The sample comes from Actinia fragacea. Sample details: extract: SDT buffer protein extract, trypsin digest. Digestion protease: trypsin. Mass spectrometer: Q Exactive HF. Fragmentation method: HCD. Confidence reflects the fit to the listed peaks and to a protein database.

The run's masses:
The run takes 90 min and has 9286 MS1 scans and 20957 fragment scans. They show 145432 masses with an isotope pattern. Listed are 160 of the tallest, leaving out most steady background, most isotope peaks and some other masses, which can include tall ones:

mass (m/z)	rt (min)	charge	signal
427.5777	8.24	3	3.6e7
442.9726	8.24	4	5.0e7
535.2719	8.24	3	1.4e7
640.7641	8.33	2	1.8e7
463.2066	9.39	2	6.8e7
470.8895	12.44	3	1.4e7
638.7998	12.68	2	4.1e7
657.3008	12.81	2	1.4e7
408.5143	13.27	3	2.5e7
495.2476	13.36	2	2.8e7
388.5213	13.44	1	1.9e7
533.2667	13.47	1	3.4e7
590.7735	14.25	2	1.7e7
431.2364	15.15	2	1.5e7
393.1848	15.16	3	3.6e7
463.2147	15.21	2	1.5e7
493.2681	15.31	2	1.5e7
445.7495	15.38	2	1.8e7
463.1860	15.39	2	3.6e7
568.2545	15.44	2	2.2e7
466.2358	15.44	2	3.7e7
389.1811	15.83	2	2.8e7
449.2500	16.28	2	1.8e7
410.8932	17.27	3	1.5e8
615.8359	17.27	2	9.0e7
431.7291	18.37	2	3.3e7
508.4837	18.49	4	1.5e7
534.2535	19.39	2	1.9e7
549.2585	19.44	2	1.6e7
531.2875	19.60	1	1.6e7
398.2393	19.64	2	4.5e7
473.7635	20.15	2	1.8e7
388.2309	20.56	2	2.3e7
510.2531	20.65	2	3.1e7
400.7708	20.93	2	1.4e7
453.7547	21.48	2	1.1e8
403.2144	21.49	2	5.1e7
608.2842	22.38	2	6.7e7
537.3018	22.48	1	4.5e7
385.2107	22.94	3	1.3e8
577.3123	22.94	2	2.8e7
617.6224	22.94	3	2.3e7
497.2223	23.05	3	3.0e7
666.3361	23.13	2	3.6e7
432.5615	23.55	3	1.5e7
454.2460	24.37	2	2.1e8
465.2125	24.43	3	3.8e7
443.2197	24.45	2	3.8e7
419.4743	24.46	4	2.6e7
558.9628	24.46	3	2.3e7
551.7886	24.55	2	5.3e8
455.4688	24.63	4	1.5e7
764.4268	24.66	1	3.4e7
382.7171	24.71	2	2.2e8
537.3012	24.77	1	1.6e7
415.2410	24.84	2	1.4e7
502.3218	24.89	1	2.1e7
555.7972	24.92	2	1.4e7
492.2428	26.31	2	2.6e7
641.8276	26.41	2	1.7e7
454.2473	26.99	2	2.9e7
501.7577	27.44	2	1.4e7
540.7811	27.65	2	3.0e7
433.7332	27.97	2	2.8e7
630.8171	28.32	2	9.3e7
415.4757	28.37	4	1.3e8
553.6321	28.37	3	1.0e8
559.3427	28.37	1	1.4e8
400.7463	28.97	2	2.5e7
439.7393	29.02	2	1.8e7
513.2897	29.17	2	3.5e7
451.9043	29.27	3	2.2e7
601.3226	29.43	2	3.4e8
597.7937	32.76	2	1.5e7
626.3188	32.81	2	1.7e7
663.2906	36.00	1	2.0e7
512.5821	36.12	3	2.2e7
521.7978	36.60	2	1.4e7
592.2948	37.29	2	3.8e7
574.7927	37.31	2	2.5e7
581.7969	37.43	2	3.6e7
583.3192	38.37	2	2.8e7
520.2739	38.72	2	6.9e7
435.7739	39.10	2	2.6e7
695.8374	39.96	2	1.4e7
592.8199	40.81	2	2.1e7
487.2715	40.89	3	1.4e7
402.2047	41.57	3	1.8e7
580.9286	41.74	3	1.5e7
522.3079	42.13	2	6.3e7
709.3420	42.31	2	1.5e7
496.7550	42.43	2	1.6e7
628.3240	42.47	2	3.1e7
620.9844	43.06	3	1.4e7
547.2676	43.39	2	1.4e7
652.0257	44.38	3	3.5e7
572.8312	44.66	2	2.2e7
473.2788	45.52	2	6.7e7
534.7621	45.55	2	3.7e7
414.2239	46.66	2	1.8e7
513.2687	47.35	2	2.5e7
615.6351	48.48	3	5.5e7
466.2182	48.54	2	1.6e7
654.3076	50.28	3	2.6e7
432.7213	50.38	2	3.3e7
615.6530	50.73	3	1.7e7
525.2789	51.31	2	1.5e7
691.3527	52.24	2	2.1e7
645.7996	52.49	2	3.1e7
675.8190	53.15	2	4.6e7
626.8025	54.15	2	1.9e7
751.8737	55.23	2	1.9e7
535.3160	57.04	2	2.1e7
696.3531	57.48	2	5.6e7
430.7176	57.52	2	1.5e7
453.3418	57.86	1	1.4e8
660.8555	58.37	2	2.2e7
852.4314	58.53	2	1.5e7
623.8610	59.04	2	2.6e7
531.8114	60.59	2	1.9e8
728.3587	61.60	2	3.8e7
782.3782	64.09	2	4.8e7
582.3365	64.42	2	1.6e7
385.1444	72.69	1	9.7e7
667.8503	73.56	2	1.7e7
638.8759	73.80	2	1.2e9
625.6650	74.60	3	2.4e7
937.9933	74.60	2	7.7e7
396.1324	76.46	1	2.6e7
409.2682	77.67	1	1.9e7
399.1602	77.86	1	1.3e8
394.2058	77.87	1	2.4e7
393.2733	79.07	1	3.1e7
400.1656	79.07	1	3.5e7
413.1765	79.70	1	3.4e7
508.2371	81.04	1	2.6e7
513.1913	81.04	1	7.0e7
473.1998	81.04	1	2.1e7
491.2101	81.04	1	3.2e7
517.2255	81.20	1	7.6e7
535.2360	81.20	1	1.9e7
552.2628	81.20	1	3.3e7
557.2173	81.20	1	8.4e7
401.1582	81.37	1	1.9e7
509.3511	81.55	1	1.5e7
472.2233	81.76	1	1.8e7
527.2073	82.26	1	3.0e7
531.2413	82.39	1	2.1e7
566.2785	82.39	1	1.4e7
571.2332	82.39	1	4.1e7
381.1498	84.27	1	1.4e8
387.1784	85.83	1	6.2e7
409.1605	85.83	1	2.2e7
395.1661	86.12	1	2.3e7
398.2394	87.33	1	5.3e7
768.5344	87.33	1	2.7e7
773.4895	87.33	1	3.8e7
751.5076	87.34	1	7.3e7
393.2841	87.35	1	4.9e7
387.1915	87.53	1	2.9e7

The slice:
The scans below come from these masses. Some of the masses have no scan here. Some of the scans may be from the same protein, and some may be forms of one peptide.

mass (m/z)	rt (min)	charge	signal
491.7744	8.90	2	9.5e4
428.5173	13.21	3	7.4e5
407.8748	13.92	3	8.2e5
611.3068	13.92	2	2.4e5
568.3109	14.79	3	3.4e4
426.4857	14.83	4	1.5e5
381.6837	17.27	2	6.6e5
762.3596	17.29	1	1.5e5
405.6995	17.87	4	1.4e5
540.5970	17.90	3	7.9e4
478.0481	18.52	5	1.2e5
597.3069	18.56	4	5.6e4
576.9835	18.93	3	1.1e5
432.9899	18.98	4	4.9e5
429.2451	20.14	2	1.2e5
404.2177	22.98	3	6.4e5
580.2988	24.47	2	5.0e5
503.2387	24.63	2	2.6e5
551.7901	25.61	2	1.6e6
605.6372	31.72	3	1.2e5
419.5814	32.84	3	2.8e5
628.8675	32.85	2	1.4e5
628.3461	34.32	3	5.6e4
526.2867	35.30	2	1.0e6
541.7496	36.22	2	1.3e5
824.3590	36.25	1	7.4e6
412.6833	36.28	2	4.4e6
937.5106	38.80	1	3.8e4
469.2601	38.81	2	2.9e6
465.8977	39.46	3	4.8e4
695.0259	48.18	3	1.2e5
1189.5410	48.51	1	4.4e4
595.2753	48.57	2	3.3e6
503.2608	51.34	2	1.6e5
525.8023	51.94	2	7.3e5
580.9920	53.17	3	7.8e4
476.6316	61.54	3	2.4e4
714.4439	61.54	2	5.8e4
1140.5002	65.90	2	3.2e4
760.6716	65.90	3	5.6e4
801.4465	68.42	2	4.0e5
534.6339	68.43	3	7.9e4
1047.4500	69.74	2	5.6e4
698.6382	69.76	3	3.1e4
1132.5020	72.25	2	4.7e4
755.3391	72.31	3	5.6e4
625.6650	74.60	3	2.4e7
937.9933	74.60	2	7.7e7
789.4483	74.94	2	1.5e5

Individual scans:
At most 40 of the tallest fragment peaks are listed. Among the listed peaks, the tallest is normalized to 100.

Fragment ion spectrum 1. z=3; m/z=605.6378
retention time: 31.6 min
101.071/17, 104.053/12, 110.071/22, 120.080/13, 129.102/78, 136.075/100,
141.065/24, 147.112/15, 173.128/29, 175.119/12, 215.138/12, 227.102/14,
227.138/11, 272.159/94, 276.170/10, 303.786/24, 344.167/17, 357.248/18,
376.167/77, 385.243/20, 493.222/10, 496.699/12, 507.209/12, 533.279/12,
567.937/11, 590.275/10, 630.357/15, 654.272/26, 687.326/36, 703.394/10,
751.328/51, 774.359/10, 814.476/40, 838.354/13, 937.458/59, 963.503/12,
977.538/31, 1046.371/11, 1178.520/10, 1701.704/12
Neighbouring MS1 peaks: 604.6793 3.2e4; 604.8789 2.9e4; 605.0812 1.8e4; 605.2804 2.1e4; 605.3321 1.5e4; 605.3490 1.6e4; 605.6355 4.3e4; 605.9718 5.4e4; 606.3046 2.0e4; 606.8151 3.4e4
Proposed peptide: KPIQYLAYSPGSQ[Deamidated]M[Oxidation]SK
Match confidence: fair
Next best: none found
Source protein: Uncharacterized protein LOC116297541 (LOC116297541, A0A6P8I287, Actinia tenebrosa), if the peptide is right
Peak annotations:
136.075  imm(Y)
129.102  y1-H2O
376.167  y7++
751.328  y7
814.476  b7
687.326  y7-CH4SO
977.538  b8
654.272  y6
344.167  y7-CH4SO++
101.071  imm(Q)
630.357  b5
147.112  y1
838.354  y8
104.053  imm(M)
774.359  y8-CH4SO
590.275  y6-CH4SO

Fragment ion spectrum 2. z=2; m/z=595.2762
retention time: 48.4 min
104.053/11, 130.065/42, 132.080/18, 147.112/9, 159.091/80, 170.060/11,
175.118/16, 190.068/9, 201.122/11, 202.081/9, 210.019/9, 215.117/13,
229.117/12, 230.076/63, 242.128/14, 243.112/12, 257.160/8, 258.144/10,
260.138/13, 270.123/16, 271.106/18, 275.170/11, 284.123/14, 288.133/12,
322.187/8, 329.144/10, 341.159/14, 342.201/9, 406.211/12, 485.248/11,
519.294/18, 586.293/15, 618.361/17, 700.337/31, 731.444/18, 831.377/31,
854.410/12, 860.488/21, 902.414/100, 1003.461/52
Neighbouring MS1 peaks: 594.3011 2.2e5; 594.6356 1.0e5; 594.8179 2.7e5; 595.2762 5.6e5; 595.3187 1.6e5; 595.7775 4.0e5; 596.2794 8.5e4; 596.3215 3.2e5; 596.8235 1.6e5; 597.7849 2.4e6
Proposed peptide: WTAMNTYFR
Match confidence: firm
Next best: none found
Source protein: DELTA-actitoxin-Afr1a (B9W5G6, Actinia fragacea)
Peak annotations:
902.414  y7
159.091  imm(W)
1003.461  y8
831.377  y6
700.337  y5
175.118  y1
270.123  b2-H2O
586.293  y4
341.159  b3-H2O
260.138  a2
288.133  b2
485.248  y3
104.053  imm(M)
322.187  y2

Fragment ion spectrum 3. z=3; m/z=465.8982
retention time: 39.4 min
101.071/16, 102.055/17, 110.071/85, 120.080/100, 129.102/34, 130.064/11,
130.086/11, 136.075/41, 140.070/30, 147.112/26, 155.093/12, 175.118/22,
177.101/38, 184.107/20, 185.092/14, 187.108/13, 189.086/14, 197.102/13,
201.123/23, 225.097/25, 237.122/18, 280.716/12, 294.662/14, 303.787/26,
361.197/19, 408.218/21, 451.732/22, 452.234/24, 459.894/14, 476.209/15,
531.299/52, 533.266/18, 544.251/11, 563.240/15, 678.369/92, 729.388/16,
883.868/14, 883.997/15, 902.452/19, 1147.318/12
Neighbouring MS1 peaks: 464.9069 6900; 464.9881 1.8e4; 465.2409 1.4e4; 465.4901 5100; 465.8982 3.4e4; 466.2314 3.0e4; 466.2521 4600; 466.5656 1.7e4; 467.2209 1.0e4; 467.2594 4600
Proposed peptide: QTTYSHFGIWR
Match confidence: firm
Next best: none found
Source protein: Uncharacterized protein LOC116297541 (LOC116297541, A0A6P8I287, Actinia tenebrosa)
Peak annotations:
120.080  imm(F)
678.369  y5
110.071  imm(H)
531.299  y4
136.075  imm(Y)
225.097  internal-SH
452.234  y7++ iso1
451.732  y7++
175.118  y1
408.218  y6++
361.197  y2
902.452  y7
533.266  y8++
101.071  a1
476.209  b4-H2O
563.240  b5-H2O
459.894  precursor-H2O+++
197.102  internal-SH-CO

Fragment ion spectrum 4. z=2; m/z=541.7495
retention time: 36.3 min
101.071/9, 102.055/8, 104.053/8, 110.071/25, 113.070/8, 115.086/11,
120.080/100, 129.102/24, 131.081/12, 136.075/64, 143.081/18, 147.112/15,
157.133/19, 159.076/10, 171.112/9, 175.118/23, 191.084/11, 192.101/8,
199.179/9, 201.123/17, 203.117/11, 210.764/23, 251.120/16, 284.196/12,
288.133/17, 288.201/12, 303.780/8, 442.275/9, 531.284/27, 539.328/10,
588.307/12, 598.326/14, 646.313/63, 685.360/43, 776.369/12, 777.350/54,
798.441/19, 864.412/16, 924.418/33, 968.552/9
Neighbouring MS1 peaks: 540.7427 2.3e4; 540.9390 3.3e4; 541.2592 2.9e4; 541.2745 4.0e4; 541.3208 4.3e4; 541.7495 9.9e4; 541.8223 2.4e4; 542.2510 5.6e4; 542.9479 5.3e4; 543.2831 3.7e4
Proposed peptide: GTFMDNELR
Match confidence: firm
Next best: none found
Source protein: Uncharacterized protein LOC116298347 (LOC116298347, A0A6P8I421, Actinia tenebrosa)
Peak annotations:
120.080  imm(F)
646.313  y5
777.350  y6
924.418  y7
531.284  y4
175.118  y1
288.133  b3-H2O
288.201  y2
131.081  a2
159.076  b2
102.055  imm(E)
104.053  imm(M)

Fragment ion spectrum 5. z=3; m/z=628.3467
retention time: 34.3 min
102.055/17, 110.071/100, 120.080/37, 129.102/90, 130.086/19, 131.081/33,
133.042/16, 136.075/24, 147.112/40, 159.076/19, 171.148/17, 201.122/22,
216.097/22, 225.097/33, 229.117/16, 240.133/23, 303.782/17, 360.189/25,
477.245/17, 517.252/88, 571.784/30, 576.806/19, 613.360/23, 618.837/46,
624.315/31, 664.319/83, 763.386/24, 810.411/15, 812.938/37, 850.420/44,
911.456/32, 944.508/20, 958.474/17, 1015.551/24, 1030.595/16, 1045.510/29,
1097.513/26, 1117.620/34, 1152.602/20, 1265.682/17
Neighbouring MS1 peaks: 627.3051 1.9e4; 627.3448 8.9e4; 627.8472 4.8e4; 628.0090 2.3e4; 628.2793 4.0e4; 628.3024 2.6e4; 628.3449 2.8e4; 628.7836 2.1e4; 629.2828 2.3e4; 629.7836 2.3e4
Proposed peptide: KEPYVIHAEQNALLTR isolated at M+1
Match confidence: good
Next best: none found
Source protein: a variant or close relative of dCMP deaminase (LOC116304817, A0A6P8ITV8, Actinia tenebrosa)
Peak annotations:
110.071  imm(H)
812.938  y14++
360.189  internal-PYV
1015.551  y9
136.075  imm(Y)
240.133  b2-H2O
1152.602  y10
944.508  y8
576.806  y10++
1265.682  y11
102.055  imm(E)

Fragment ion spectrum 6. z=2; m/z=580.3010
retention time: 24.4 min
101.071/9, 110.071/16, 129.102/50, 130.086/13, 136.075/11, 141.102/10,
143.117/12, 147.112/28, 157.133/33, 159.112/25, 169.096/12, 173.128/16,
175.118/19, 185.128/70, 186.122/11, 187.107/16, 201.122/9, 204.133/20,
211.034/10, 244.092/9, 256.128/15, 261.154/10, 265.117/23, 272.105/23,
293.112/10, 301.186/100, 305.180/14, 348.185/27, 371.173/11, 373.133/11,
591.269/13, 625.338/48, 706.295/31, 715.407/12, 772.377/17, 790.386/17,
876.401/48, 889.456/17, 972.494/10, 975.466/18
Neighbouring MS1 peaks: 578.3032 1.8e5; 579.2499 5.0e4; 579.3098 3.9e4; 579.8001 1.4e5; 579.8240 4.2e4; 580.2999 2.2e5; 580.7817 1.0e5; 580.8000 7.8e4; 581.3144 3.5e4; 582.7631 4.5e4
Proposed peptide: IAVGIDNESGK[Carbamidomethyl]
Match confidence: fair
Next best: none found
Source protein: DELTA-actitoxin-Afr1a (B9W5G6, Actinia fragacea), if the peptide is right
Peak annotations:
185.128  b2
876.401  y8
157.133  a2
706.295  y6
348.185  y3
204.133  y1
975.466  y9
187.107  y1-NH3
591.269  y5
186.122  y1-H2O
261.154  y2

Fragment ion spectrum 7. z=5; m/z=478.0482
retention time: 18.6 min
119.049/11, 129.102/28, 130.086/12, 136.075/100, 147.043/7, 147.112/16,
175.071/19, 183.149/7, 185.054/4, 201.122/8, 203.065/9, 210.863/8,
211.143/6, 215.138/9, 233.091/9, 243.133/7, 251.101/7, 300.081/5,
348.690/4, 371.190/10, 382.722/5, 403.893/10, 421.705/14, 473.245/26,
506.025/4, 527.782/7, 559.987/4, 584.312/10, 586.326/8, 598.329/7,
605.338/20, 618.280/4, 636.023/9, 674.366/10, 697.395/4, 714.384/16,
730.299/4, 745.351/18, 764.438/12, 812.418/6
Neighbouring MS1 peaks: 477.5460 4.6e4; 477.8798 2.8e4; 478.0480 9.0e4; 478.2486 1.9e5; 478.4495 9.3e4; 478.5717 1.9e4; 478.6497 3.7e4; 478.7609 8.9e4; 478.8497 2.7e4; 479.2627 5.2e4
Proposed peptide: YDSDIDRPSKPGYKPHGNIVK
Match confidence: good
Next best: none found
Source protein: Tight junction protein ZO-1-like isoform X1 (LOC116307187, A0A6P8J083, Actinia tenebrosa)
Peak annotations:
136.075  imm(Y)
129.102  y1-H2O
605.338  y11++
175.071  internal-DS-CO
147.112  y1
130.086  y1-NH3
764.438  y7
403.893  y11+++
674.366  y18+++
636.023  y17+++
203.065  internal-DS
598.329  y16+++
251.101  a2
382.722  y7++
559.987  y15+++
185.054  internal-DS-H2O
Further peaks fit a co-eluting peptide: LEQIPSNR [z=2] - b2 243.133, b3 371.190, y4 473.245, y5 586.326, y6 714.384

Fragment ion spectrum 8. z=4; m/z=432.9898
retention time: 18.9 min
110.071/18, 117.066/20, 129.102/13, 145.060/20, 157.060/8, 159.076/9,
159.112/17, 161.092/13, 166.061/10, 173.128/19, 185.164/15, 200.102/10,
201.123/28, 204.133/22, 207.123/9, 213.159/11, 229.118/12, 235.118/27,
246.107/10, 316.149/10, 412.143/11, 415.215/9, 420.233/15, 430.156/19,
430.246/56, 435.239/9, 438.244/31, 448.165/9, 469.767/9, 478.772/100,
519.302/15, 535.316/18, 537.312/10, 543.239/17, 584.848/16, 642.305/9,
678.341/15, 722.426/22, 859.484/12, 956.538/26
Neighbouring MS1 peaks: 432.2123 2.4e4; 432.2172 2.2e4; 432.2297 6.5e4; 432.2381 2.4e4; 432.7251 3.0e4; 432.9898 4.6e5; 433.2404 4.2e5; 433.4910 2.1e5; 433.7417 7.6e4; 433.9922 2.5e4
Proposed peptide: SGTSDIVLPHK[Carbamidomethyl]VPHGK
Match confidence: good
Next best: none found
Source protein: a variant or close relative of DELTA-actitoxin-Afr1a (B9W5G6, Actinia fragacea)
Peak annotations:
478.772  y8++
430.246  y7++
438.244  y4
201.123  internal-DI-CO
235.118  internal-PH
956.538  y8
204.133  y2
722.426  y6
117.066  a2
145.060  b2
430.156  b5-H2O
535.316  y9++
110.071  imm(H)
543.239  b6-H2O
584.848  y10++
420.233  y4-H2O
519.302  internal-PHK[Carbamidomethyl]V
185.164  internal-IV-CO
129.102  y1-H2O
229.118  internal-DI
859.484  y7
213.159  internal-IV
246.107  b3
316.149  internal-SDI
537.312  y5
159.076  internal-GT
642.305  b7-H2O
415.215  internal-SDIV
207.123  internal-PH-CO
448.165  b5

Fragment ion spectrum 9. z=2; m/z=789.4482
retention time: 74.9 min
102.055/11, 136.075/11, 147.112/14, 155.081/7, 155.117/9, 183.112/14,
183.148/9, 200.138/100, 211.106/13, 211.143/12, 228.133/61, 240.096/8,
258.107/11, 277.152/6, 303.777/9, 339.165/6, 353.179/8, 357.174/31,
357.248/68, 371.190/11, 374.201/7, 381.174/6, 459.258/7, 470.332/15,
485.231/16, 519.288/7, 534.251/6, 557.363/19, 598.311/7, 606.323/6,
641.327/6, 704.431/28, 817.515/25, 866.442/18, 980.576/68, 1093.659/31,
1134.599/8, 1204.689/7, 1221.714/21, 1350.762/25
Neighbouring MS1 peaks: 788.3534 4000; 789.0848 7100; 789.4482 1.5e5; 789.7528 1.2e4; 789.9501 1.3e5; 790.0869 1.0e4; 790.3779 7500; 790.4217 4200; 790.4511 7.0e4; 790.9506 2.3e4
Proposed peptide: NLEQIYLFSLPIK
Match confidence: firm
Next best: none found
Source protein: Small ribosomal subunit protein uS5 (LOC116291172, A0A6P8HCJ6, Actinia tenebrosa)
Peak annotations:
200.138  a2
980.576  y8
357.248  y3
228.133  b2
1093.659  y9
357.174  b3
704.431  y6
817.515  y7
1350.762  y11
1221.714  y10
557.363  y5
485.231  b4
470.332  y4
147.112  y1
211.106  b2-NH3
211.143  internal-LP
371.190  internal-LEQ
136.075  imm(Y)
258.107  internal-EQ
102.055  imm(E)
183.148  internal-LP-CO
353.179  internal-LEQ-H2O
240.096  internal-EQ-H2O
1204.689  y10-NH3
598.311  b5
339.165  b3-H2O
277.152  internal-IY
534.251  internal-EQIY

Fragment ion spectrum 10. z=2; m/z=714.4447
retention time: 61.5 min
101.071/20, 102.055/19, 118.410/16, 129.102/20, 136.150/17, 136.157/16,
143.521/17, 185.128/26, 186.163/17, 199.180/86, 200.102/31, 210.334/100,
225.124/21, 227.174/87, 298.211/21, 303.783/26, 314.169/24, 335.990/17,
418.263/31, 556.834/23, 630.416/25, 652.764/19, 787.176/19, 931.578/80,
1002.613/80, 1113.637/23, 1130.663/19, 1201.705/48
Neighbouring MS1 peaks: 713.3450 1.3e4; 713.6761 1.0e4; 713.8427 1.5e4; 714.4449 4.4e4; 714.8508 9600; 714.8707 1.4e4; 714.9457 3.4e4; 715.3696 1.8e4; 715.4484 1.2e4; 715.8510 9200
Proposed peptide: ILAQATSLLVTGIK
Match confidence: good
Next best: none found
Source protein: Talin-2-like (LOC116304195, A0A6P8IU60, Actinia tenebrosa)
Peak annotations:
227.174  b2
199.180  a2
1002.613  y10
931.578  y9
1201.705  y12
200.102  internal-AQ
418.263  y4
185.128  internal-LA
630.416  y6
556.834  y11-H2O++
1113.637  y11-NH3
298.211  b3
129.102  y1-H2O
101.071  imm(Q)
1130.663  y11

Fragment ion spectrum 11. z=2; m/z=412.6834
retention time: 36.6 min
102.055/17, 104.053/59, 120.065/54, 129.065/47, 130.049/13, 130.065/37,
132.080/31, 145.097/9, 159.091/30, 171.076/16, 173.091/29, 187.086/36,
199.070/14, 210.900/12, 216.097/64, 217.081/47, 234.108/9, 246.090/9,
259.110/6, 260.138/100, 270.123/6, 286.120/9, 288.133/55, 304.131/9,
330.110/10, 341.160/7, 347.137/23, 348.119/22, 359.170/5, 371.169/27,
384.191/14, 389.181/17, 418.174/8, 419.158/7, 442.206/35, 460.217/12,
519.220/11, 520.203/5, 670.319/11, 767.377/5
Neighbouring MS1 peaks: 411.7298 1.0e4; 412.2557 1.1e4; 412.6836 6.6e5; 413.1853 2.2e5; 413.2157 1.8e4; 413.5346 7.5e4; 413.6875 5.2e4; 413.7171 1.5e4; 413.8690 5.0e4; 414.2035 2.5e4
Proposed peptide: TWTAMNT
Match confidence: firm
Next best: none found
Source protein: DELTA-actitoxin-Afr1a (B9W5G6, Actinia fragacea)
Peak annotations:
260.138  a2
216.097  y2-H2O
104.053  imm(M)
288.133  b2
120.065  y1
217.081  y2-NH3
442.206  b4-H2O
159.091  imm(W)
173.091  internal-TA
371.169  b3-H2O
347.137  y3-H2O
348.119  y3-NH3
102.055  y1-H2O
389.181  b3
460.217  b4
519.220  y5-H2O
246.090  internal-MN
234.108  y2
304.131  internal-TAM
145.097  internal-TA-CO
286.120  internal-TAM-H2O
418.174  y4-H2O
341.160  internal-WTA-H2O
419.158  y4-NH3
270.123  b2-H2O
359.170  internal-WTA
520.203  y5-NH3

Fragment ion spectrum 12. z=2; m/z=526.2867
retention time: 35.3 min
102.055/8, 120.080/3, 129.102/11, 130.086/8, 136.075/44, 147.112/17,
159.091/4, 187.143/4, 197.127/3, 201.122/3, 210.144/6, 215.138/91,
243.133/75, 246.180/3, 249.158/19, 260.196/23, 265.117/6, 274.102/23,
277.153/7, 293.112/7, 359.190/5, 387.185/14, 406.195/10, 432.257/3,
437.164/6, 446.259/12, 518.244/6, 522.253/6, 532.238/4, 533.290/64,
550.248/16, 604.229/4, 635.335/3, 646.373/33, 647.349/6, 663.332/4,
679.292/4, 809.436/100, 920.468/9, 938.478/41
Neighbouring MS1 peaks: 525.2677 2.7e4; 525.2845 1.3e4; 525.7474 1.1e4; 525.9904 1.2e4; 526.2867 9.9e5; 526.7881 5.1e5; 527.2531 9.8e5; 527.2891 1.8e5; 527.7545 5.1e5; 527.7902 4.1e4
Proposed peptide: IEYISGEIK
Match confidence: firm
Next best: none found
Source protein: Prefoldin subunit 6-like (LOC116308233, A0A6P8J478, Actinia tenebrosa)
Peak annotations:
809.436  y7
215.138  a2
243.133  b2
533.290  y5
136.075  imm(Y)
938.478  y8
646.373  y6
260.196  y2
274.102  internal-SGE
249.158  internal-YI-CO
147.112  y1
387.185  internal-ISGE
446.259  y4
129.102  y1-H2O
406.195  b3
920.468  y8-H2O
102.055  imm(E)
130.086  y1-NH3
293.112  internal-EY
277.153  internal-YI
265.117  internal-EY-CO
663.332  b6
635.335  a6
201.122  internal-IS

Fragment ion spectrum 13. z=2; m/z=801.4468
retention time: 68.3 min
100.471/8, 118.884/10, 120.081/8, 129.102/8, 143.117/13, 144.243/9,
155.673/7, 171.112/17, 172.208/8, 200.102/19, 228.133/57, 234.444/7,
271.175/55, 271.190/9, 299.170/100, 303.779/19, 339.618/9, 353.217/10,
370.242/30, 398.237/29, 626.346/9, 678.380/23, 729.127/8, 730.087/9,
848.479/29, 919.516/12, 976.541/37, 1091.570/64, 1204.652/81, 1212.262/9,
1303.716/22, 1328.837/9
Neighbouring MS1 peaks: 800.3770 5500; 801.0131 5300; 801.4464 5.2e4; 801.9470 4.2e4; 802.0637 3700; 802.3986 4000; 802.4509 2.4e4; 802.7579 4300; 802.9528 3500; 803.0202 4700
Proposed peptide: VAGAVIDGAGLGFDVLK
Match confidence: firm
Next best: none found
Source protein: DELTA-actitoxin-Afr1a (B9W5G6, Actinia fragacea)
Peak annotations:
299.170  b4
1204.652  y12
1091.570  y11
228.133  b3
271.175  a4
976.541  y10
370.242  a5
398.237  b5
848.479  y8
678.380  y6
1303.716  y13
200.102  internal-AGA
171.112  b2
143.117  a2
919.516  y9
626.346  b7
129.102  y1-H2O
120.081  imm(F)

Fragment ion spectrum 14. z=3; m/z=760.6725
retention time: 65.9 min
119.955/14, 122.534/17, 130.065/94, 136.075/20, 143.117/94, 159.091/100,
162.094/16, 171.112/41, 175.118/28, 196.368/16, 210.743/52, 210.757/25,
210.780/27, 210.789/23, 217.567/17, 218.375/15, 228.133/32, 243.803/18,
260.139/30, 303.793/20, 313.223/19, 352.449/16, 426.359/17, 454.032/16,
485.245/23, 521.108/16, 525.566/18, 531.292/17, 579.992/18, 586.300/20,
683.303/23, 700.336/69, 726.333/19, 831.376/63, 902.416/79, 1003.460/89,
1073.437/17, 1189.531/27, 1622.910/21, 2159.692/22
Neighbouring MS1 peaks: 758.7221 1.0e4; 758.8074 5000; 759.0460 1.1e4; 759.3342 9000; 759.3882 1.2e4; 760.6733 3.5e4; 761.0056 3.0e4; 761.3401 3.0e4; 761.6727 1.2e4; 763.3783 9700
Compared with scan 2, this peptide measures about 1090.46 Da heavier. The peaks in common include scan 2's y1, y3, y4, y5, y6, y7 and y8.
Proposed peptide: AVGIDNESGM[Oxidation]TWTAMNTYFR
Match confidence: firm
Next best: none found
Source protein: a variant or close relative of DELTA-actitoxin-Afr1a (B9W5G6, Actinia fragacea)
Peak annotations:
159.091  imm(W)
143.117  a2
1003.460  y8
902.416  y7
700.336  y5
831.376  y6
171.112  b2
228.133  b3
175.118  y1
1189.531  y9
485.245  y3
683.303  y5-NH3
586.300  y4
136.075  imm(Y)

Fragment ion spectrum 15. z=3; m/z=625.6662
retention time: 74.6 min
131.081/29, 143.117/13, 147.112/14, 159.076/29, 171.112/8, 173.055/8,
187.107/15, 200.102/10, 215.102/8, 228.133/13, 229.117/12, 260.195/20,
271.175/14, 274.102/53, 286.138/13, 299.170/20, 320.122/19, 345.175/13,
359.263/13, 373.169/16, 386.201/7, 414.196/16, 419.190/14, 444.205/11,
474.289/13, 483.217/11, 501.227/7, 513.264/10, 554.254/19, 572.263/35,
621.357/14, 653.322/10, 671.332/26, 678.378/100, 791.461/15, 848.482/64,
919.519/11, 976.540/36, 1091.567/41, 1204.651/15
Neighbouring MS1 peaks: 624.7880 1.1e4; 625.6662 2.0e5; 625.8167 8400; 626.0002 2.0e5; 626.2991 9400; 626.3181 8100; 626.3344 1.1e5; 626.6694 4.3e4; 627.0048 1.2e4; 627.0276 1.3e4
Compared with scan 13, this peptide measures about 273.10 Da heavier. Shared peaks include that scan's y6, y8, y9, y10, y11 and y12. Shifted by that mass: scan 13's b2 to 444.205 (b5 here), b3 to 501.227 (b6 here), b4 to 572.263 (b7 here), b5 to 671.332 (b8 here).
Proposed peptide: SADVAGAVIDGAGLGFDVLK
Match confidence: firm
Next best: none found
Source protein: DELTA-actitoxin-Afr1a (B9W5G6, Actinia fragacea)
Peak annotations:
678.378  y6
848.482  y8
274.102  b3
1091.567  y11
976.540  y10
572.263  b7
131.081  a2
159.076  b2
671.332  b8
260.195  y2
299.170  internal-VAGA
554.254  b7-H2O
320.122  internal-GFD
373.169  b4
791.461  y7
1204.651  y12
187.107  internal-DV-CO
419.190  internal-GFDV
621.357  y5
147.112  y1
143.117  internal-VA-CO
359.263  y3
286.138  internal-ADV
474.289  y4
228.133  internal-VAG
345.175  a4
229.117  internal-ID
919.519  y9
483.217  b6-H2O
444.205  b5
200.102  internal-AGA
653.322  b8-H2O
171.112  internal-VA
173.055  internal-DG
215.102  internal-DV
501.227  b6

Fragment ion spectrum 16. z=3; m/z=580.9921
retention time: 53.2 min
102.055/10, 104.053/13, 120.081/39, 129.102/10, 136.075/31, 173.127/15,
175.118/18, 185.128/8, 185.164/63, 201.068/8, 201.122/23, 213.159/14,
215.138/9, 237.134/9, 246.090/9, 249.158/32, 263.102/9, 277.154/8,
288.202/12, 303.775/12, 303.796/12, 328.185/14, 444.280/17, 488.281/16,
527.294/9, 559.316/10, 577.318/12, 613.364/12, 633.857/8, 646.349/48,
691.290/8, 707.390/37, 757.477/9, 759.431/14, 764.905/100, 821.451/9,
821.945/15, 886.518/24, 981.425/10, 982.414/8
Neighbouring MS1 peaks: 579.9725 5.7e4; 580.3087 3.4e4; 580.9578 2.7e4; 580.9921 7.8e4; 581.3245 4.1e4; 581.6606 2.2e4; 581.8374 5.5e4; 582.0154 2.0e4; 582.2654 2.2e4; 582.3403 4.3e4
Proposed peptide: VIDFLTPGREPEVIR
Match confidence: firm
Next best: none found
Source protein: Gelsolin, cytoplasmic-like (LOC116290617, A0A6P8HEW3, Actinia tenebrosa)
Peak annotations:
764.905  y13++
185.164  a2
120.081  imm(F)
707.390  y12++
175.118  y1
328.185  b3
213.159  b2
288.202  y2
613.364  y5
577.318  y10++
102.055  imm(E)
215.138  internal-LT
821.451  y14++
263.102  internal-DF
633.857  y11++

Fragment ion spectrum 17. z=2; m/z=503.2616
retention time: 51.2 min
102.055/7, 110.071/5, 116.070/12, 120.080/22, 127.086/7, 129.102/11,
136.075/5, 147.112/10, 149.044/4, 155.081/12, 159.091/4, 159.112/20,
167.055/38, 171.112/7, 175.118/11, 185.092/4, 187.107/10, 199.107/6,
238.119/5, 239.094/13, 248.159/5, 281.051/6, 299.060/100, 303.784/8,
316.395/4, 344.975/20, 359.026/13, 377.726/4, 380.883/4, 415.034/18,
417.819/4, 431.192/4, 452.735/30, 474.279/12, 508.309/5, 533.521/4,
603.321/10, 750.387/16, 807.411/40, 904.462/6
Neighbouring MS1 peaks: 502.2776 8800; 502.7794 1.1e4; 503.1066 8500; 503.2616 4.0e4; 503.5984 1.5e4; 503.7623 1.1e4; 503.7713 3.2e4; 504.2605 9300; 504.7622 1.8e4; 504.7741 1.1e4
Proposed peptide: TPGFEIWR
Match confidence: firm
Next best: none found
Source protein: Gelsolin, cytoplasmic-like (LOC116290617, A0A6P8HEW3, Actinia tenebrosa)
Peak annotations:
807.411  y6
452.735  y7++
120.080  imm(F)
750.387  y5
474.279  y3
175.118  y1
603.321  y4
171.112  a2
102.055  imm(E)
904.462  y7
199.107  b2
238.119  b3-H2O
159.091  imm(W)
431.192  internal-PGFE

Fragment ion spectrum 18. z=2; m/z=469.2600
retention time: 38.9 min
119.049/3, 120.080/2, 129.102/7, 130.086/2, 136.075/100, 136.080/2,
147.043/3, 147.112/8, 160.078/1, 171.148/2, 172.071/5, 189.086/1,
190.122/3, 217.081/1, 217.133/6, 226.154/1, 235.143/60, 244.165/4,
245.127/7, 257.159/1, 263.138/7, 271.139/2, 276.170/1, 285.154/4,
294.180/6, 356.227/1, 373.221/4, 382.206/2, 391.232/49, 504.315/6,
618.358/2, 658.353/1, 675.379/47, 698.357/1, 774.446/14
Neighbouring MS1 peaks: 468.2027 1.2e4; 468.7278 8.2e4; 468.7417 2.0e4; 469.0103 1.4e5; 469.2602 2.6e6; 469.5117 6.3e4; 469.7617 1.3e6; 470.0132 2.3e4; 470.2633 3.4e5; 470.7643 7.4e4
Proposed peptide: YVGNLPFK
Match confidence: firm
Next best: none found
Source protein: Glycine-rich RNA-binding protein 10-like (LOC116299048, A0A6P8I6E6, Actinia tenebrosa)
Peak annotations:
136.075  imm(Y)
235.143  a2
391.232  y3
675.379  y6
774.446  y7
147.112  y1
245.127  b2-H2O
129.102  y1-H2O
263.138  b2
294.180  y2
504.315  y4
172.071  internal-GN
285.154  internal-GNL
373.221  y3-H2O
271.139  internal-VGN
120.080  imm(F)
382.206  internal-GNLP
130.086  y1-NH3
618.358  y5
276.170  y2-H2O
658.353  y6-NH3

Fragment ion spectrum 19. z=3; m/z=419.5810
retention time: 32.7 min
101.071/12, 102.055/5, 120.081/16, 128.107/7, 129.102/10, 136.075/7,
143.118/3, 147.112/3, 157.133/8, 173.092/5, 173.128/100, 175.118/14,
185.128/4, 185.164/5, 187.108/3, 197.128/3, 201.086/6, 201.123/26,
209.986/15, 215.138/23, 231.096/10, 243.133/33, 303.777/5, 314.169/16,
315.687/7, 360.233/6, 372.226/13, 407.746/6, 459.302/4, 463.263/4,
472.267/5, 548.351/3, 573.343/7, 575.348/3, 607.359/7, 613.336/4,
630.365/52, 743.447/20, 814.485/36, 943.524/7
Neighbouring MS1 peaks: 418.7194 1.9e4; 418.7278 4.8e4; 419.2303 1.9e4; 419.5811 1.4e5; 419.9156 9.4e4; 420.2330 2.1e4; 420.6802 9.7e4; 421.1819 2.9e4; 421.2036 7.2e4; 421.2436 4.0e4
Proposed peptide: TVLEALGNVK[Carbamidomethyl]R
Match confidence: good
Next best: none found
Source protein: DELTA-actitoxin-Afr1a (B9W5G6, Actinia fragacea)
Peak annotations:
173.128  a2
630.365  y5
814.485  y7
243.133  internal-LE
201.123  b2
215.138  internal-LE-CO
743.447  y6
314.169  internal-LEA
175.118  y1
372.226  y6++
157.133  internal-AL-CO
573.343  y4
943.524  y8
315.687  y5++
407.746  y7++
360.233  y2
201.086  internal-EA
472.267  y8++
102.055  imm(E)
173.092  internal-EA-CO
613.336  y5-NH3
459.302  y3
463.263  y8-H2O++
185.128  internal-AL

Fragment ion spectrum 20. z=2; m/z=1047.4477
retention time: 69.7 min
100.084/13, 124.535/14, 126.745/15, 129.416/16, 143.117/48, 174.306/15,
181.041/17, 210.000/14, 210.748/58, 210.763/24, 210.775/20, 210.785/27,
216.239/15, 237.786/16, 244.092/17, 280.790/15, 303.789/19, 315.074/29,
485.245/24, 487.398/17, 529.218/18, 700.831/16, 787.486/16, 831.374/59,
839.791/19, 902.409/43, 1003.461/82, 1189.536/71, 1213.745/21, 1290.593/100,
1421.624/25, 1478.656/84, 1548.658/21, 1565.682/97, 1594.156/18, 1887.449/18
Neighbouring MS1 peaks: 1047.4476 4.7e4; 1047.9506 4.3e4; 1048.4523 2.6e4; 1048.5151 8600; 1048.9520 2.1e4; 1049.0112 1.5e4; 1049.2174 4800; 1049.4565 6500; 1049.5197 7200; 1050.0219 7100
Compared with scan 2, this peptide measures about 904.34 Da heavier. Recurring here: scan 2's y3, y6, y7 and y8.
Proposed peptide: GIDNESGMTWTAMNTYFR
Match confidence: good
Next best: none found
Source protein: a variant or close relative of DELTA-actitoxin-Afr1a (B9W5G6, Actinia fragacea)
Peak annotations:
1290.593  y10
1565.682  y13
1478.656  y12
1003.461  y8
1189.536  y9
831.374  y6
143.117  a2
902.409  y7
1421.624  y11
485.245  y3
1548.658  y13-NH3
529.218  b5
244.092  internal-NE

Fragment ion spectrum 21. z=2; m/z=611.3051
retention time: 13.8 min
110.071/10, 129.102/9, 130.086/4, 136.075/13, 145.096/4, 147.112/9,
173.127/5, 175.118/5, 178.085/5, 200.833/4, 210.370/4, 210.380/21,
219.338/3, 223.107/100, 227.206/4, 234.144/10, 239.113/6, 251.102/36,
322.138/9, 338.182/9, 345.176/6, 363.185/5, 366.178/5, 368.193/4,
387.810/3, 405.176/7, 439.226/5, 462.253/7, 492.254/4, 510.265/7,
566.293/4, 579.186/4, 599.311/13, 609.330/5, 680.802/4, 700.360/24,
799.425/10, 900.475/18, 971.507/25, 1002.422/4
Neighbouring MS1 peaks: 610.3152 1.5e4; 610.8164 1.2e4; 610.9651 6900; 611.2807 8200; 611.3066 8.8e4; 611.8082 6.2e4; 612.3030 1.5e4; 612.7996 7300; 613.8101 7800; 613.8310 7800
Proposed peptide: SYATVTHVESK
Match confidence: firm
Next best: none found
Source protein: Tight junction protein ZO-1-like isoform X1 (LOC116307187, A0A6P8J083, Actinia tenebrosa)
Peak annotations:
223.107  a2
251.102  b2
971.507  y9
700.360  y6
900.475  y8
136.075  imm(Y)
599.311  y5
234.144  y2
799.425  y7
110.071  imm(H)
129.102  y1-H2O
322.138  b3
147.112  y1
338.182  internal-VTH
405.176  b4-H2O
462.253  y4
239.113  internal-TH
345.176  y3-H2O
363.185  y3
439.226  internal-TVTH
366.178  internal-HVE
130.086  y1-NH3

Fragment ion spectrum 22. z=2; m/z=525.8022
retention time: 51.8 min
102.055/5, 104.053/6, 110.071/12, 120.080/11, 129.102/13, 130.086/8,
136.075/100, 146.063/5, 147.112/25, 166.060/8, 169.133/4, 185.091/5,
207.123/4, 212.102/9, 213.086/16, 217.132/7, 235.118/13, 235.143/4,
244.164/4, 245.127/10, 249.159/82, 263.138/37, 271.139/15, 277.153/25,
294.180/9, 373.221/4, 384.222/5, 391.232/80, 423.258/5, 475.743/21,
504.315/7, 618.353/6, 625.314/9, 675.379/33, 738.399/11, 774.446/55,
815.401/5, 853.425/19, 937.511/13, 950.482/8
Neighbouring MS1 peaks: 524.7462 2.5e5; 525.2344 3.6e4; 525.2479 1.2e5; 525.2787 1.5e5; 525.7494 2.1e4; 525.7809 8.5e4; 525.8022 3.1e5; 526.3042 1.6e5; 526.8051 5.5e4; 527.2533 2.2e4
Compared with scan 18, this peptide measures about 113.08 Da heavier. Shared peaks include scan 18's y1, y2, y3, y4, y5, y6 and y7.
Proposed peptide: LYVGNLPFK
Match confidence: firm
Next best: none found
Source protein: Glycine-rich RNA-binding protein 10-like (LOC116299048, A0A6P8I6E6, Actinia tenebrosa)
Peak annotations:
136.075  imm(Y)
249.159  a2
391.232  y3
774.446  y7
263.138  internal-YV
675.379  y6
147.112  y1
277.153  b2
271.139  internal-VGN
129.102  y1-H2O
937.511  y8
120.080  imm(F)
245.127  internal-PF
294.180  y2
130.086  y1-NH3
504.315  y4
217.132  internal-PF-CO
618.353  y5
384.222  internal-VGNL
373.221  y3-H2O
235.143  internal-YV-CO
Further peaks fit a co-eluting peptide: VPDISDYIK [z=2] - y3 423.258, y5 625.314, y6 738.399, y7 853.425, y8 950.482

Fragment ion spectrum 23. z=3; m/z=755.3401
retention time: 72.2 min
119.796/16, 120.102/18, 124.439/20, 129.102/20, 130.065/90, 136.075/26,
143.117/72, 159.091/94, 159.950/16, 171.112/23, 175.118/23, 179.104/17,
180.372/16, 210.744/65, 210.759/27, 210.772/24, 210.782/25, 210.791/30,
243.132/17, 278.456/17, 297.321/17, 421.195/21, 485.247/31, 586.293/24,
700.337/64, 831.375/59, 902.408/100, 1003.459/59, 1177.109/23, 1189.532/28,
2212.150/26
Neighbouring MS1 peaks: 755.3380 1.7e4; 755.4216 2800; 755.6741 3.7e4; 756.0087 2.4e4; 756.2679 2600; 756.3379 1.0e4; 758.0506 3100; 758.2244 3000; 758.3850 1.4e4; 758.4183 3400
Compared with scan 14, the neutral mass is about 16.00 Da lighter. The peaks in common include scan 14's y1, y3, y4, y5, y6, y7, y8 and y9.
Proposed peptide: AVGIDNESGMTWTAMNTYFR
Match confidence: good
Next best: none found
Source protein: a variant or close relative of DELTA-actitoxin-Afr1a (B9W5G6, Actinia fragacea)
Peak annotations:
902.408  y7
159.091  imm(W)
143.117  a2
700.337  y5
831.375  y6
1003.459  y8
485.247  y3
1189.532  y9
136.075  imm(Y)
586.293  y4
171.112  b2
175.118  y1

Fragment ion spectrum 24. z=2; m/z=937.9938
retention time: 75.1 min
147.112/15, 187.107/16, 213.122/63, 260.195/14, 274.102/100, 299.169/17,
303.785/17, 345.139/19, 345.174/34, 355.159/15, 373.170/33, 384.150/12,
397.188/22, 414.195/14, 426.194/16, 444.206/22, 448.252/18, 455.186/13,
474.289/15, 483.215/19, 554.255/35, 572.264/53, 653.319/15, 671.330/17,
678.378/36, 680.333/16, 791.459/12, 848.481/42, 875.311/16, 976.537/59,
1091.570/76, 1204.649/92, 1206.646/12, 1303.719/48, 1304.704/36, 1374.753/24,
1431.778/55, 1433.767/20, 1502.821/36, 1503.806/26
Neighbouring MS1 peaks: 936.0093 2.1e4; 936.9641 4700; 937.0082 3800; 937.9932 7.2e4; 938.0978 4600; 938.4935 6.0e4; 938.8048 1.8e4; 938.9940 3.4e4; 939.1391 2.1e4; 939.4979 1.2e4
The same neutral mass as scan 15, in a different charge state. The peaks in common include that scan's y2, y4, y6, y7, y8, y10, y11 and y12.
Proposed peptide: SADVAGAVIDGAGLGFDVLK
Match confidence: firm
Next best: none found
Source protein: DELTA-actitoxin-Afr1a (B9W5G6, Actinia fragacea)
Peak annotations:
274.102  b3
1204.649  y12
1091.570  y11
976.537  y10
1431.778  y15
572.264  b7
1303.719  y13
848.481  y8
678.378  y6
1502.821  y16
554.255  b7-H2O
345.174  a4
373.170  b4
1374.753  y14
444.206  b5
483.215  b6-H2O
671.330  b8
299.169  internal-VAGA
426.194  b5-H2O
355.159  b4-H2O
147.112  y1
474.289  y4
653.319  b8-H2O
260.195  y2
791.459  y7

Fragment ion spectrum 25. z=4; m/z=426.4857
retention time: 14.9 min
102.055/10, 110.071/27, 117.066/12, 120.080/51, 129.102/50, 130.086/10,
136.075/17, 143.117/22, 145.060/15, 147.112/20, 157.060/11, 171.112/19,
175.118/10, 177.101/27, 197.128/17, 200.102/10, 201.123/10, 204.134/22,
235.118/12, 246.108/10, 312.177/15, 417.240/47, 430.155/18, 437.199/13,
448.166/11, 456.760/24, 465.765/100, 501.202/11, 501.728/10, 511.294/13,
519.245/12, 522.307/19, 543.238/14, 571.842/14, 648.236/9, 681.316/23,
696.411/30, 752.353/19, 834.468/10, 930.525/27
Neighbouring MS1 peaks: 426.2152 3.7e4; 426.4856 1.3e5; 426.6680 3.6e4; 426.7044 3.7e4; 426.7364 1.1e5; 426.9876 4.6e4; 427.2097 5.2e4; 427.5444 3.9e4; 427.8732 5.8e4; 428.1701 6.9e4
Proposed peptide: SGTSDIVLPHK[Carbamidomethyl]VAHGK
Match confidence: good
Next best: none found
Source protein: DELTA-actitoxin-Afr1a (B9W5G6, Actinia fragacea)
Peak annotations:
465.765  y8++
129.102  y1-H2O
417.240  y7++
696.411  y6
110.071  imm(H)
930.525  y8
204.134  y2
143.117  internal-VA-CO
147.112  y1
522.307  y9++
171.112  internal-VA
430.155  b5-H2O
145.060  b2
571.842  y10++
543.238  b6-H2O
511.294  y5
117.066  a2
235.118  internal-PH
448.166  b5
130.086  y1-NH3
246.108  b3

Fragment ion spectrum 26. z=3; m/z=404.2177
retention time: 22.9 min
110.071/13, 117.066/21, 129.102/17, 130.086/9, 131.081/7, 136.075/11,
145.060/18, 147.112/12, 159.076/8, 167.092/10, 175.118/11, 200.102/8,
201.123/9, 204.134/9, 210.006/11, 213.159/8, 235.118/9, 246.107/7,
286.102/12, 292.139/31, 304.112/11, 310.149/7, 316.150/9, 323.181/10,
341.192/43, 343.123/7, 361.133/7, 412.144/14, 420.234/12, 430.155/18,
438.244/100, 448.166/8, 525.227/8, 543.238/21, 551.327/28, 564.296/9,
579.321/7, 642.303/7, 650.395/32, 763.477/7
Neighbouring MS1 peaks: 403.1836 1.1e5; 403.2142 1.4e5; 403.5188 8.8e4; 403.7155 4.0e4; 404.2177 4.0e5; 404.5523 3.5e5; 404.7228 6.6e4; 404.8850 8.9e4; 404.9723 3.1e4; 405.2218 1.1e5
Against scan 25, the neutral mass is about 492.28 Da lighter. Recurring here: scan 25's b2, b3, b5 and y1. Moved by the same mass: scan 25's y8 to 438.244 (y3 here).
Proposed peptide: SGTSDIVLPH[Carbamidomethyl]K
Match confidence: fair
Next best: none found
Source protein: DELTA-actitoxin-Afr1a (B9W5G6, Actinia fragacea), if the peptide is right
Peak annotations:
438.244  y3
341.192  y2
650.395  y5
292.139  internal-PH[Carbamidomethyl]
551.327  y4
117.066  a2
543.238  b6-H2O
145.060  b2
430.155  b5-H2O
129.102  y1-H2O
110.071  imm(H)
147.112  y1
420.234  y3-H2O
286.102  internal-TSD-H2O
304.112  internal-TSD
323.181  y2-H2O
316.150  internal-SDI
130.086  y1-NH3
159.076  internal-GT
448.166  b5
213.159  internal-IV
361.133  internal-GTSD
642.303  b7-H2O
763.477  y6
131.081  internal-GT-CO
246.107  b3

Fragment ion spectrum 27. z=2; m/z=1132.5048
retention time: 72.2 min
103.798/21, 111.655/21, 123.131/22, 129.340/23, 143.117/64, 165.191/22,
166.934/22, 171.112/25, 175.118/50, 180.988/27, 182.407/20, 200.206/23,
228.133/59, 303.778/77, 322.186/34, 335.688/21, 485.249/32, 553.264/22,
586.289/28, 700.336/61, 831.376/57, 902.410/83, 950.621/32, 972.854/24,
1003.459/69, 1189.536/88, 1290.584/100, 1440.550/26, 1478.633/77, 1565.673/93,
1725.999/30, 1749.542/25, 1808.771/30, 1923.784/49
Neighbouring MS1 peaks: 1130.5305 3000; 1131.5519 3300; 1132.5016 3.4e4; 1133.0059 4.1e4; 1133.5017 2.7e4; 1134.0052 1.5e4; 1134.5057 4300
Same neutral mass as scan 23, in a different charge state and at about the same time. Shared peaks include scan 23's y1, y3, y4, y5, y6, y7, y8 and y9.
Proposed peptide: AVGIDNESGMTWTAMNTYFR
Match confidence: firm
Next best: none found
Source protein: a variant or close relative of DELTA-actitoxin-Afr1a (B9W5G6, Actinia fragacea)
Peak annotations:
1290.584  y10
1565.673  y13
1189.536  y9
902.410  y7
1478.633  y12
1003.459  y8
143.117  a2
700.336  y5
228.133  b3
831.376  y6
175.118  y1
1923.784  y16
322.186  y2
485.249  y3
1808.771  y15
586.289  y4
171.112  b2
553.264  b6-NH3

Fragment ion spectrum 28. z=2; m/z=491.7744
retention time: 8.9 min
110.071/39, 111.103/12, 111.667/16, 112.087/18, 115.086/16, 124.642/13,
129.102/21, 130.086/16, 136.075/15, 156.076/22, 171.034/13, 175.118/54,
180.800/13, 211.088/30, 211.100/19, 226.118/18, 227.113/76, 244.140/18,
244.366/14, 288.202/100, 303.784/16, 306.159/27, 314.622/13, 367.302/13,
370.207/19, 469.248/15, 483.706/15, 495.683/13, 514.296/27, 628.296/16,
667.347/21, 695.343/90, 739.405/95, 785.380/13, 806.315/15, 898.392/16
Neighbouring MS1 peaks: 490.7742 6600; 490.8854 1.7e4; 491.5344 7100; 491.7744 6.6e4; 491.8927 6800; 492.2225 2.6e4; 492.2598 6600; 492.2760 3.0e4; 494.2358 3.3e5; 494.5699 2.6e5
Proposed peptide: SRPQPEIR
Match confidence: good
Next best: none found
Source protein: Tight junction protein ZO-1-like isoform X1 (LOC116307187, A0A6P8J083, Actinia tenebrosa)
Peak annotations:
288.202  y2
739.405  y6
695.343  b6
227.113  b2-NH3
175.118  y1
514.296  y4
667.347  a6
370.207  y6++
112.087  imm(R-NH3)
226.118  internal-PQ
244.140  b2
469.248  b4

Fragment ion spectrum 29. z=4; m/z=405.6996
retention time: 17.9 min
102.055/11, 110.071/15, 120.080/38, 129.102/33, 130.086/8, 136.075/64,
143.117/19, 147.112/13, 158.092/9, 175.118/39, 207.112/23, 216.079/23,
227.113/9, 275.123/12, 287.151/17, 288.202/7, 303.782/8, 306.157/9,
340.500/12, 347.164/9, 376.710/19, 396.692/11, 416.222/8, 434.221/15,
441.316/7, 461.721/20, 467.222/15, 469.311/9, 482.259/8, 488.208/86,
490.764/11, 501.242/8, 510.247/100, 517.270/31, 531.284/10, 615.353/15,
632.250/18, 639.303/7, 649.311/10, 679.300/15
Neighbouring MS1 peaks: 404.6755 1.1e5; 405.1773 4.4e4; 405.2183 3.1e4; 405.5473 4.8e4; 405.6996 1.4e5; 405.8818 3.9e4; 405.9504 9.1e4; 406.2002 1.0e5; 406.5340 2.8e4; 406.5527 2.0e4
Proposed peptide: SREDIPSRPDYER
Match confidence: firm
Next best: none found
Source protein: Prolactin-releasing peptide receptor-like (LOC116299813, A0A6P8IDL1, Actinia tenebrosa)
Peak annotations:
510.247  y8++
488.208  b4
136.075  imm(Y)
175.118  y1
461.721  y7++
467.222  y3
679.300  y5
340.500  y8+++
102.055  imm(E)
158.092  y1-NH3
227.113  b2-NH3
501.242  y8-H2O++

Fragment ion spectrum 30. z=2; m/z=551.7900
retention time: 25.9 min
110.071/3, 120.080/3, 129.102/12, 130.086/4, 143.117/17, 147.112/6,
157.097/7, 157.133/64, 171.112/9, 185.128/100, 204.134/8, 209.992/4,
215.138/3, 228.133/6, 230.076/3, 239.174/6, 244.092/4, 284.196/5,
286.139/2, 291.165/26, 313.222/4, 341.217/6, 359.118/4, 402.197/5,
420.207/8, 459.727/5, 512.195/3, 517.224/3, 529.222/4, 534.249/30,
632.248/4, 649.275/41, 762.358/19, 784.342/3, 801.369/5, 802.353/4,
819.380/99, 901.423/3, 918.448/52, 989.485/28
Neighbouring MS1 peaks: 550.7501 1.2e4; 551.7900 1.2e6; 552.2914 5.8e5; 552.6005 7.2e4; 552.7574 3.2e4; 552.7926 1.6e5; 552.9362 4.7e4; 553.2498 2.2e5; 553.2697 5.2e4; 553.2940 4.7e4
Proposed peptide: IAVGIDNESGK
Match confidence: firm
Next best: none found
Source protein: DELTA-actitoxin-Afr1a (B9W5G6, Actinia fragacea)
Peak annotations:
185.128  b2
819.380  y8
157.133  a2
918.448  y9
649.275  y6
534.249  y5
989.485  y10
291.165  y3
762.358  y7
143.117  internal-AV-CO
129.102  y1-H2O
171.112  internal-AV
420.207  y4
204.134  y2
157.097  internal-VG
341.217  b4
147.112  y1
228.133  internal-AVG
284.196  b3
402.197  y4-H2O
459.727  y9++
801.369  y8-H2O
802.353  y8-NH3
130.086  y1-NH3
313.222  a4
359.118  internal-DNE
632.248  y6-NH3
244.092  internal-NE
230.076  internal-DN
517.224  y5-NH3
901.423  y9-NH3
286.139  internal-GID

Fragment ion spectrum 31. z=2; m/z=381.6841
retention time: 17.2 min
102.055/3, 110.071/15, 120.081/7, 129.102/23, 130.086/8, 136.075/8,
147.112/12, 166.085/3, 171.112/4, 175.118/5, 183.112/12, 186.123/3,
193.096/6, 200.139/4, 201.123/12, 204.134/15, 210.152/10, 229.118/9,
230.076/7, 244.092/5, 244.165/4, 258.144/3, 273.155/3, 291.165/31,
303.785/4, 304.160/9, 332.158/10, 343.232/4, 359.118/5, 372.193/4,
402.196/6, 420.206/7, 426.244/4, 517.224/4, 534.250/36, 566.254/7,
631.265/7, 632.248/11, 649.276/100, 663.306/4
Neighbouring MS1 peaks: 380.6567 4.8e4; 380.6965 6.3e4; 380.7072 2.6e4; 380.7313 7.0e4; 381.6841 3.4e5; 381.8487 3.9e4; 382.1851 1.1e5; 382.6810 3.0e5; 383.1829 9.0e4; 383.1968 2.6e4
Relative to scan 30, the neutral mass is about 340.21 Da lighter. The peaks in common include that scan's y1, y2, y3, y4, y5 and y6.
Proposed peptide: IDNESGK
Match confidence: firm
Next best: none found
Source protein: DELTA-actitoxin-Afr1a (B9W5G6, Actinia fragacea)
Peak annotations:
649.276  y6
534.250  y5
291.165  y3
129.102  y1-H2O
204.134  y2
147.112  y1
201.123  a2
632.248  y6-NH3
229.118  b2
130.086  y1-NH3
631.265  y6-H2O
420.206  y4
230.076  internal-DN
402.196  y4-H2O
244.092  internal-NE
359.118  internal-DNE
517.224  y5-NH3
273.155  y3-H2O
102.055  imm(E)
186.123  y2-H2O

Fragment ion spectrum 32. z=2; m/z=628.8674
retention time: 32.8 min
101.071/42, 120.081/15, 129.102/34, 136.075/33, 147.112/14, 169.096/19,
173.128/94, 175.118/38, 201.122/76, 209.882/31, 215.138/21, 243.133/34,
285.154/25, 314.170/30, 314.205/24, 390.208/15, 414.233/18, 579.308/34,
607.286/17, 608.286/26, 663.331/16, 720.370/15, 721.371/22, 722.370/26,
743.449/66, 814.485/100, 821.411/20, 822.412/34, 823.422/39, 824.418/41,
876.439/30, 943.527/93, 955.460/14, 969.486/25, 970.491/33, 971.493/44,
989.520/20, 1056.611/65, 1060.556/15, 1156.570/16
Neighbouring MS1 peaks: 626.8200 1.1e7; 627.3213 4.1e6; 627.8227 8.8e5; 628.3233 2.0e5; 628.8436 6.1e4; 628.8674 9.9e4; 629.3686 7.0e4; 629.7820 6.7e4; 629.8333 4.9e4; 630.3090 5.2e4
The same neutral mass as scan 19, in a different charge state and at about the same time. The peaks in common include that scan's b2, y1, y6, y7 and y8.
Proposed peptide: TVLEALGNVK[Carbamidomethyl]R
Match confidence: fair
Next best: none found
Source protein: DELTA-actitoxin-Afr1a (B9W5G6, Actinia fragacea), if the peptide is right
Peak annotations:
814.485  y7
173.128  a2
943.527  y8
201.122  b2
743.449  y6
1056.611  y9
175.118  y1
243.133  internal-LE
314.170  internal-LEA
285.154  internal-LGN
314.205  b3
215.138  internal-LE-CO

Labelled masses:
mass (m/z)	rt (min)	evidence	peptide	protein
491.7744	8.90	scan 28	SRPQPEIR	Tight junction protein ZO-1-like isoform X1 (A0A6P8J083)
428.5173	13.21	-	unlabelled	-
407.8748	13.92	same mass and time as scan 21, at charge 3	SYATVTHVESK	Tight junction protein ZO-1-like isoform X1 (A0A6P8J083)
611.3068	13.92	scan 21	SYATVTHVESK	Tight junction protein ZO-1-like isoform X1 (A0A6P8J083)
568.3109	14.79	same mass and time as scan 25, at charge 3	SGTSDIVLPHK[Carbamidomethyl]VAHGK	DELTA-actitoxin-Afr1a (B9W5G6)
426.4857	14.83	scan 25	SGTSDIVLPHK[Carbamidomethyl]VAHGK	DELTA-actitoxin-Afr1a (B9W5G6)
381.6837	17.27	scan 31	IDNESGK	DELTA-actitoxin-Afr1a (B9W5G6)
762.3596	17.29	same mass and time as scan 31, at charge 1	IDNESGK	DELTA-actitoxin-Afr1a (B9W5G6)
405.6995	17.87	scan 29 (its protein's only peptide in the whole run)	SREDIPSRPDYER	Prolactin-releasing peptide receptor-like (A0A6P8IDL1) (rests on one peptide)
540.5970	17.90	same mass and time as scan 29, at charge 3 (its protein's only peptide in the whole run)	SREDIPSRPDYER	Prolactin-releasing peptide receptor-like (A0A6P8IDL1) (rests on one peptide)
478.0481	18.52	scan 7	YDSDIDRPSKPGYKPHGNIVK	Tight junction protein ZO-1-like isoform X1 (A0A6P8J083)
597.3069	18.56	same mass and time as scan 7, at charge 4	YDSDIDRPSKPGYKPHGNIVK	Tight junction protein ZO-1-like isoform X1 (A0A6P8J083)
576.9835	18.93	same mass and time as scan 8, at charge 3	SGTSDIVLPHK[Carbamidomethyl]VPHGK	a variant or close relative of DELTA-actitoxin-Afr1a (B9W5G6)
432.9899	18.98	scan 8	SGTSDIVLPHK[Carbamidomethyl]VPHGK	a variant or close relative of DELTA-actitoxin-Afr1a (B9W5G6)
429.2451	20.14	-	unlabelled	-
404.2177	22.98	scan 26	SGTSDIVLPH[Carbamidomethyl]K (uncertain)	DELTA-actitoxin-Afr1a (B9W5G6), if the peptide is right
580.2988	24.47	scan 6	IAVGIDNESGK[Carbamidomethyl] (uncertain)	DELTA-actitoxin-Afr1a (B9W5G6), if the peptide is right
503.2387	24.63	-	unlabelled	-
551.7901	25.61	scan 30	IAVGIDNESGK	DELTA-actitoxin-Afr1a (B9W5G6)
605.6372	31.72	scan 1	KPIQYLAYSPGSQ[Deamidated]M[Oxidation]SK (uncertain)	Uncharacterized protein LOC116297541 (A0A6P8I287), if the peptide is right
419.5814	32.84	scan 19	TVLEALGNVK[Carbamidomethyl]R	DELTA-actitoxin-Afr1a (B9W5G6)
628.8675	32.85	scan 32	TVLEALGNVK[Carbamidomethyl]R (uncertain)	DELTA-actitoxin-Afr1a (B9W5G6), if the peptide is right
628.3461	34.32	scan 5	KEPYVIHAEQNALLTR isolated at M+1	a variant or close relative of dCMP deaminase (A0A6P8ITV8)
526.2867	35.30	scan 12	IEYISGEIK	Prefoldin subunit 6-like (A0A6P8J478)
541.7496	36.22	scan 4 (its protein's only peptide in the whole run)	GTFMDNELR	Uncharacterized protein LOC116298347 (A0A6P8I421) (rests on one peptide)
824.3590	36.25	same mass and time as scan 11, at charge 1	TWTAMNT	DELTA-actitoxin-Afr1a (B9W5G6)
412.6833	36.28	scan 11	TWTAMNT	DELTA-actitoxin-Afr1a (B9W5G6)
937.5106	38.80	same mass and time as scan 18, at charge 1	YVGNLPFK	Glycine-rich RNA-binding protein 10-like (A0A6P8I6E6)
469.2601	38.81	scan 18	YVGNLPFK	Glycine-rich RNA-binding protein 10-like (A0A6P8I6E6)
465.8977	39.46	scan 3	QTTYSHFGIWR	Uncharacterized protein LOC116297541 (A0A6P8I287)
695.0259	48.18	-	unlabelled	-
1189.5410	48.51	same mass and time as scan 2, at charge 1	WTAMNTYFR	DELTA-actitoxin-Afr1a (B9W5G6)
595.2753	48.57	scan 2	WTAMNTYFR	DELTA-actitoxin-Afr1a (B9W5G6)
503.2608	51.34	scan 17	TPGFEIWR	Gelsolin, cytoplasmic-like (A0A6P8HEW3)
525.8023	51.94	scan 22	LYVGNLPFK	Glycine-rich RNA-binding protein 10-like (A0A6P8I6E6)
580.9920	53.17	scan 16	VIDFLTPGREPEVIR	Gelsolin, cytoplasmic-like (A0A6P8HEW3)
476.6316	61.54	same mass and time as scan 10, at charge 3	ILAQATSLLVTGIK	Talin-2-like (A0A6P8IU60)
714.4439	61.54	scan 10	ILAQATSLLVTGIK	Talin-2-like (A0A6P8IU60)
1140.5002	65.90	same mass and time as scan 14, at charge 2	AVGIDNESGM[Oxidation]TWTAMNTYFR	a variant or close relative of DELTA-actitoxin-Afr1a (B9W5G6)
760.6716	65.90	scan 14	AVGIDNESGM[Oxidation]TWTAMNTYFR	a variant or close relative of DELTA-actitoxin-Afr1a (B9W5G6)
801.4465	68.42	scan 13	VAGAVIDGAGLGFDVLK	DELTA-actitoxin-Afr1a (B9W5G6)
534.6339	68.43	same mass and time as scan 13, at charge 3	VAGAVIDGAGLGFDVLK	DELTA-actitoxin-Afr1a (B9W5G6)
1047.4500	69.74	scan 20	GIDNESGMTWTAMNTYFR	a variant or close relative of DELTA-actitoxin-Afr1a (B9W5G6)
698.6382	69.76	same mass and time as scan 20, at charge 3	GIDNESGMTWTAMNTYFR	a variant or close relative of DELTA-actitoxin-Afr1a (B9W5G6)
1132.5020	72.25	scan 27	AVGIDNESGMTWTAMNTYFR	a variant or close relative of DELTA-actitoxin-Afr1a (B9W5G6)
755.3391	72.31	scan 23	AVGIDNESGMTWTAMNTYFR	a variant or close relative of DELTA-actitoxin-Afr1a (B9W5G6)
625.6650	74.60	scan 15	SADVAGAVIDGAGLGFDVLK	DELTA-actitoxin-Afr1a (B9W5G6)
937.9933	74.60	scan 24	SADVAGAVIDGAGLGFDVLK	DELTA-actitoxin-Afr1a (B9W5G6)
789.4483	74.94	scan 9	NLEQIYLFSLPIK	Small ribosomal subunit protein uS5 (A0A6P8HCJ6)

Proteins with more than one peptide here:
- Scans 2, 8, 11, 13, 14, 15, 19, 20, 23, 24, 25, 27, 30 and 31: 11 peptides of DELTA-actitoxin-Afr1a (B9W5G6, Actinia fragacea) or of its close relatives. Scans 6, 26 and 32 may belong here too.
- Scans 7, 21 and 28: 3 peptides of Tight junction protein ZO-1-like isoform X1 (LOC116307187, A0A6P8J083, Actinia tenebrosa). These scans cover residues 1188-1208, 1390-1400 and 1499-1506 of its 1685 residues.
- Scans 16 and 17: 2 peptides of Gelsolin, cytoplasmic-like (LOC116290617, A0A6P8HEW3, Actinia tenebrosa). These scans cover residues 13-20 and 573-587 of its 828 residues.
- Scans 18 and 22: 2 peptides of Glycine-rich RNA-binding protein 10-like (LOC116299048, A0A6P8I6E6, Actinia tenebrosa). These scans cover residues 10-18 of its 224 residues.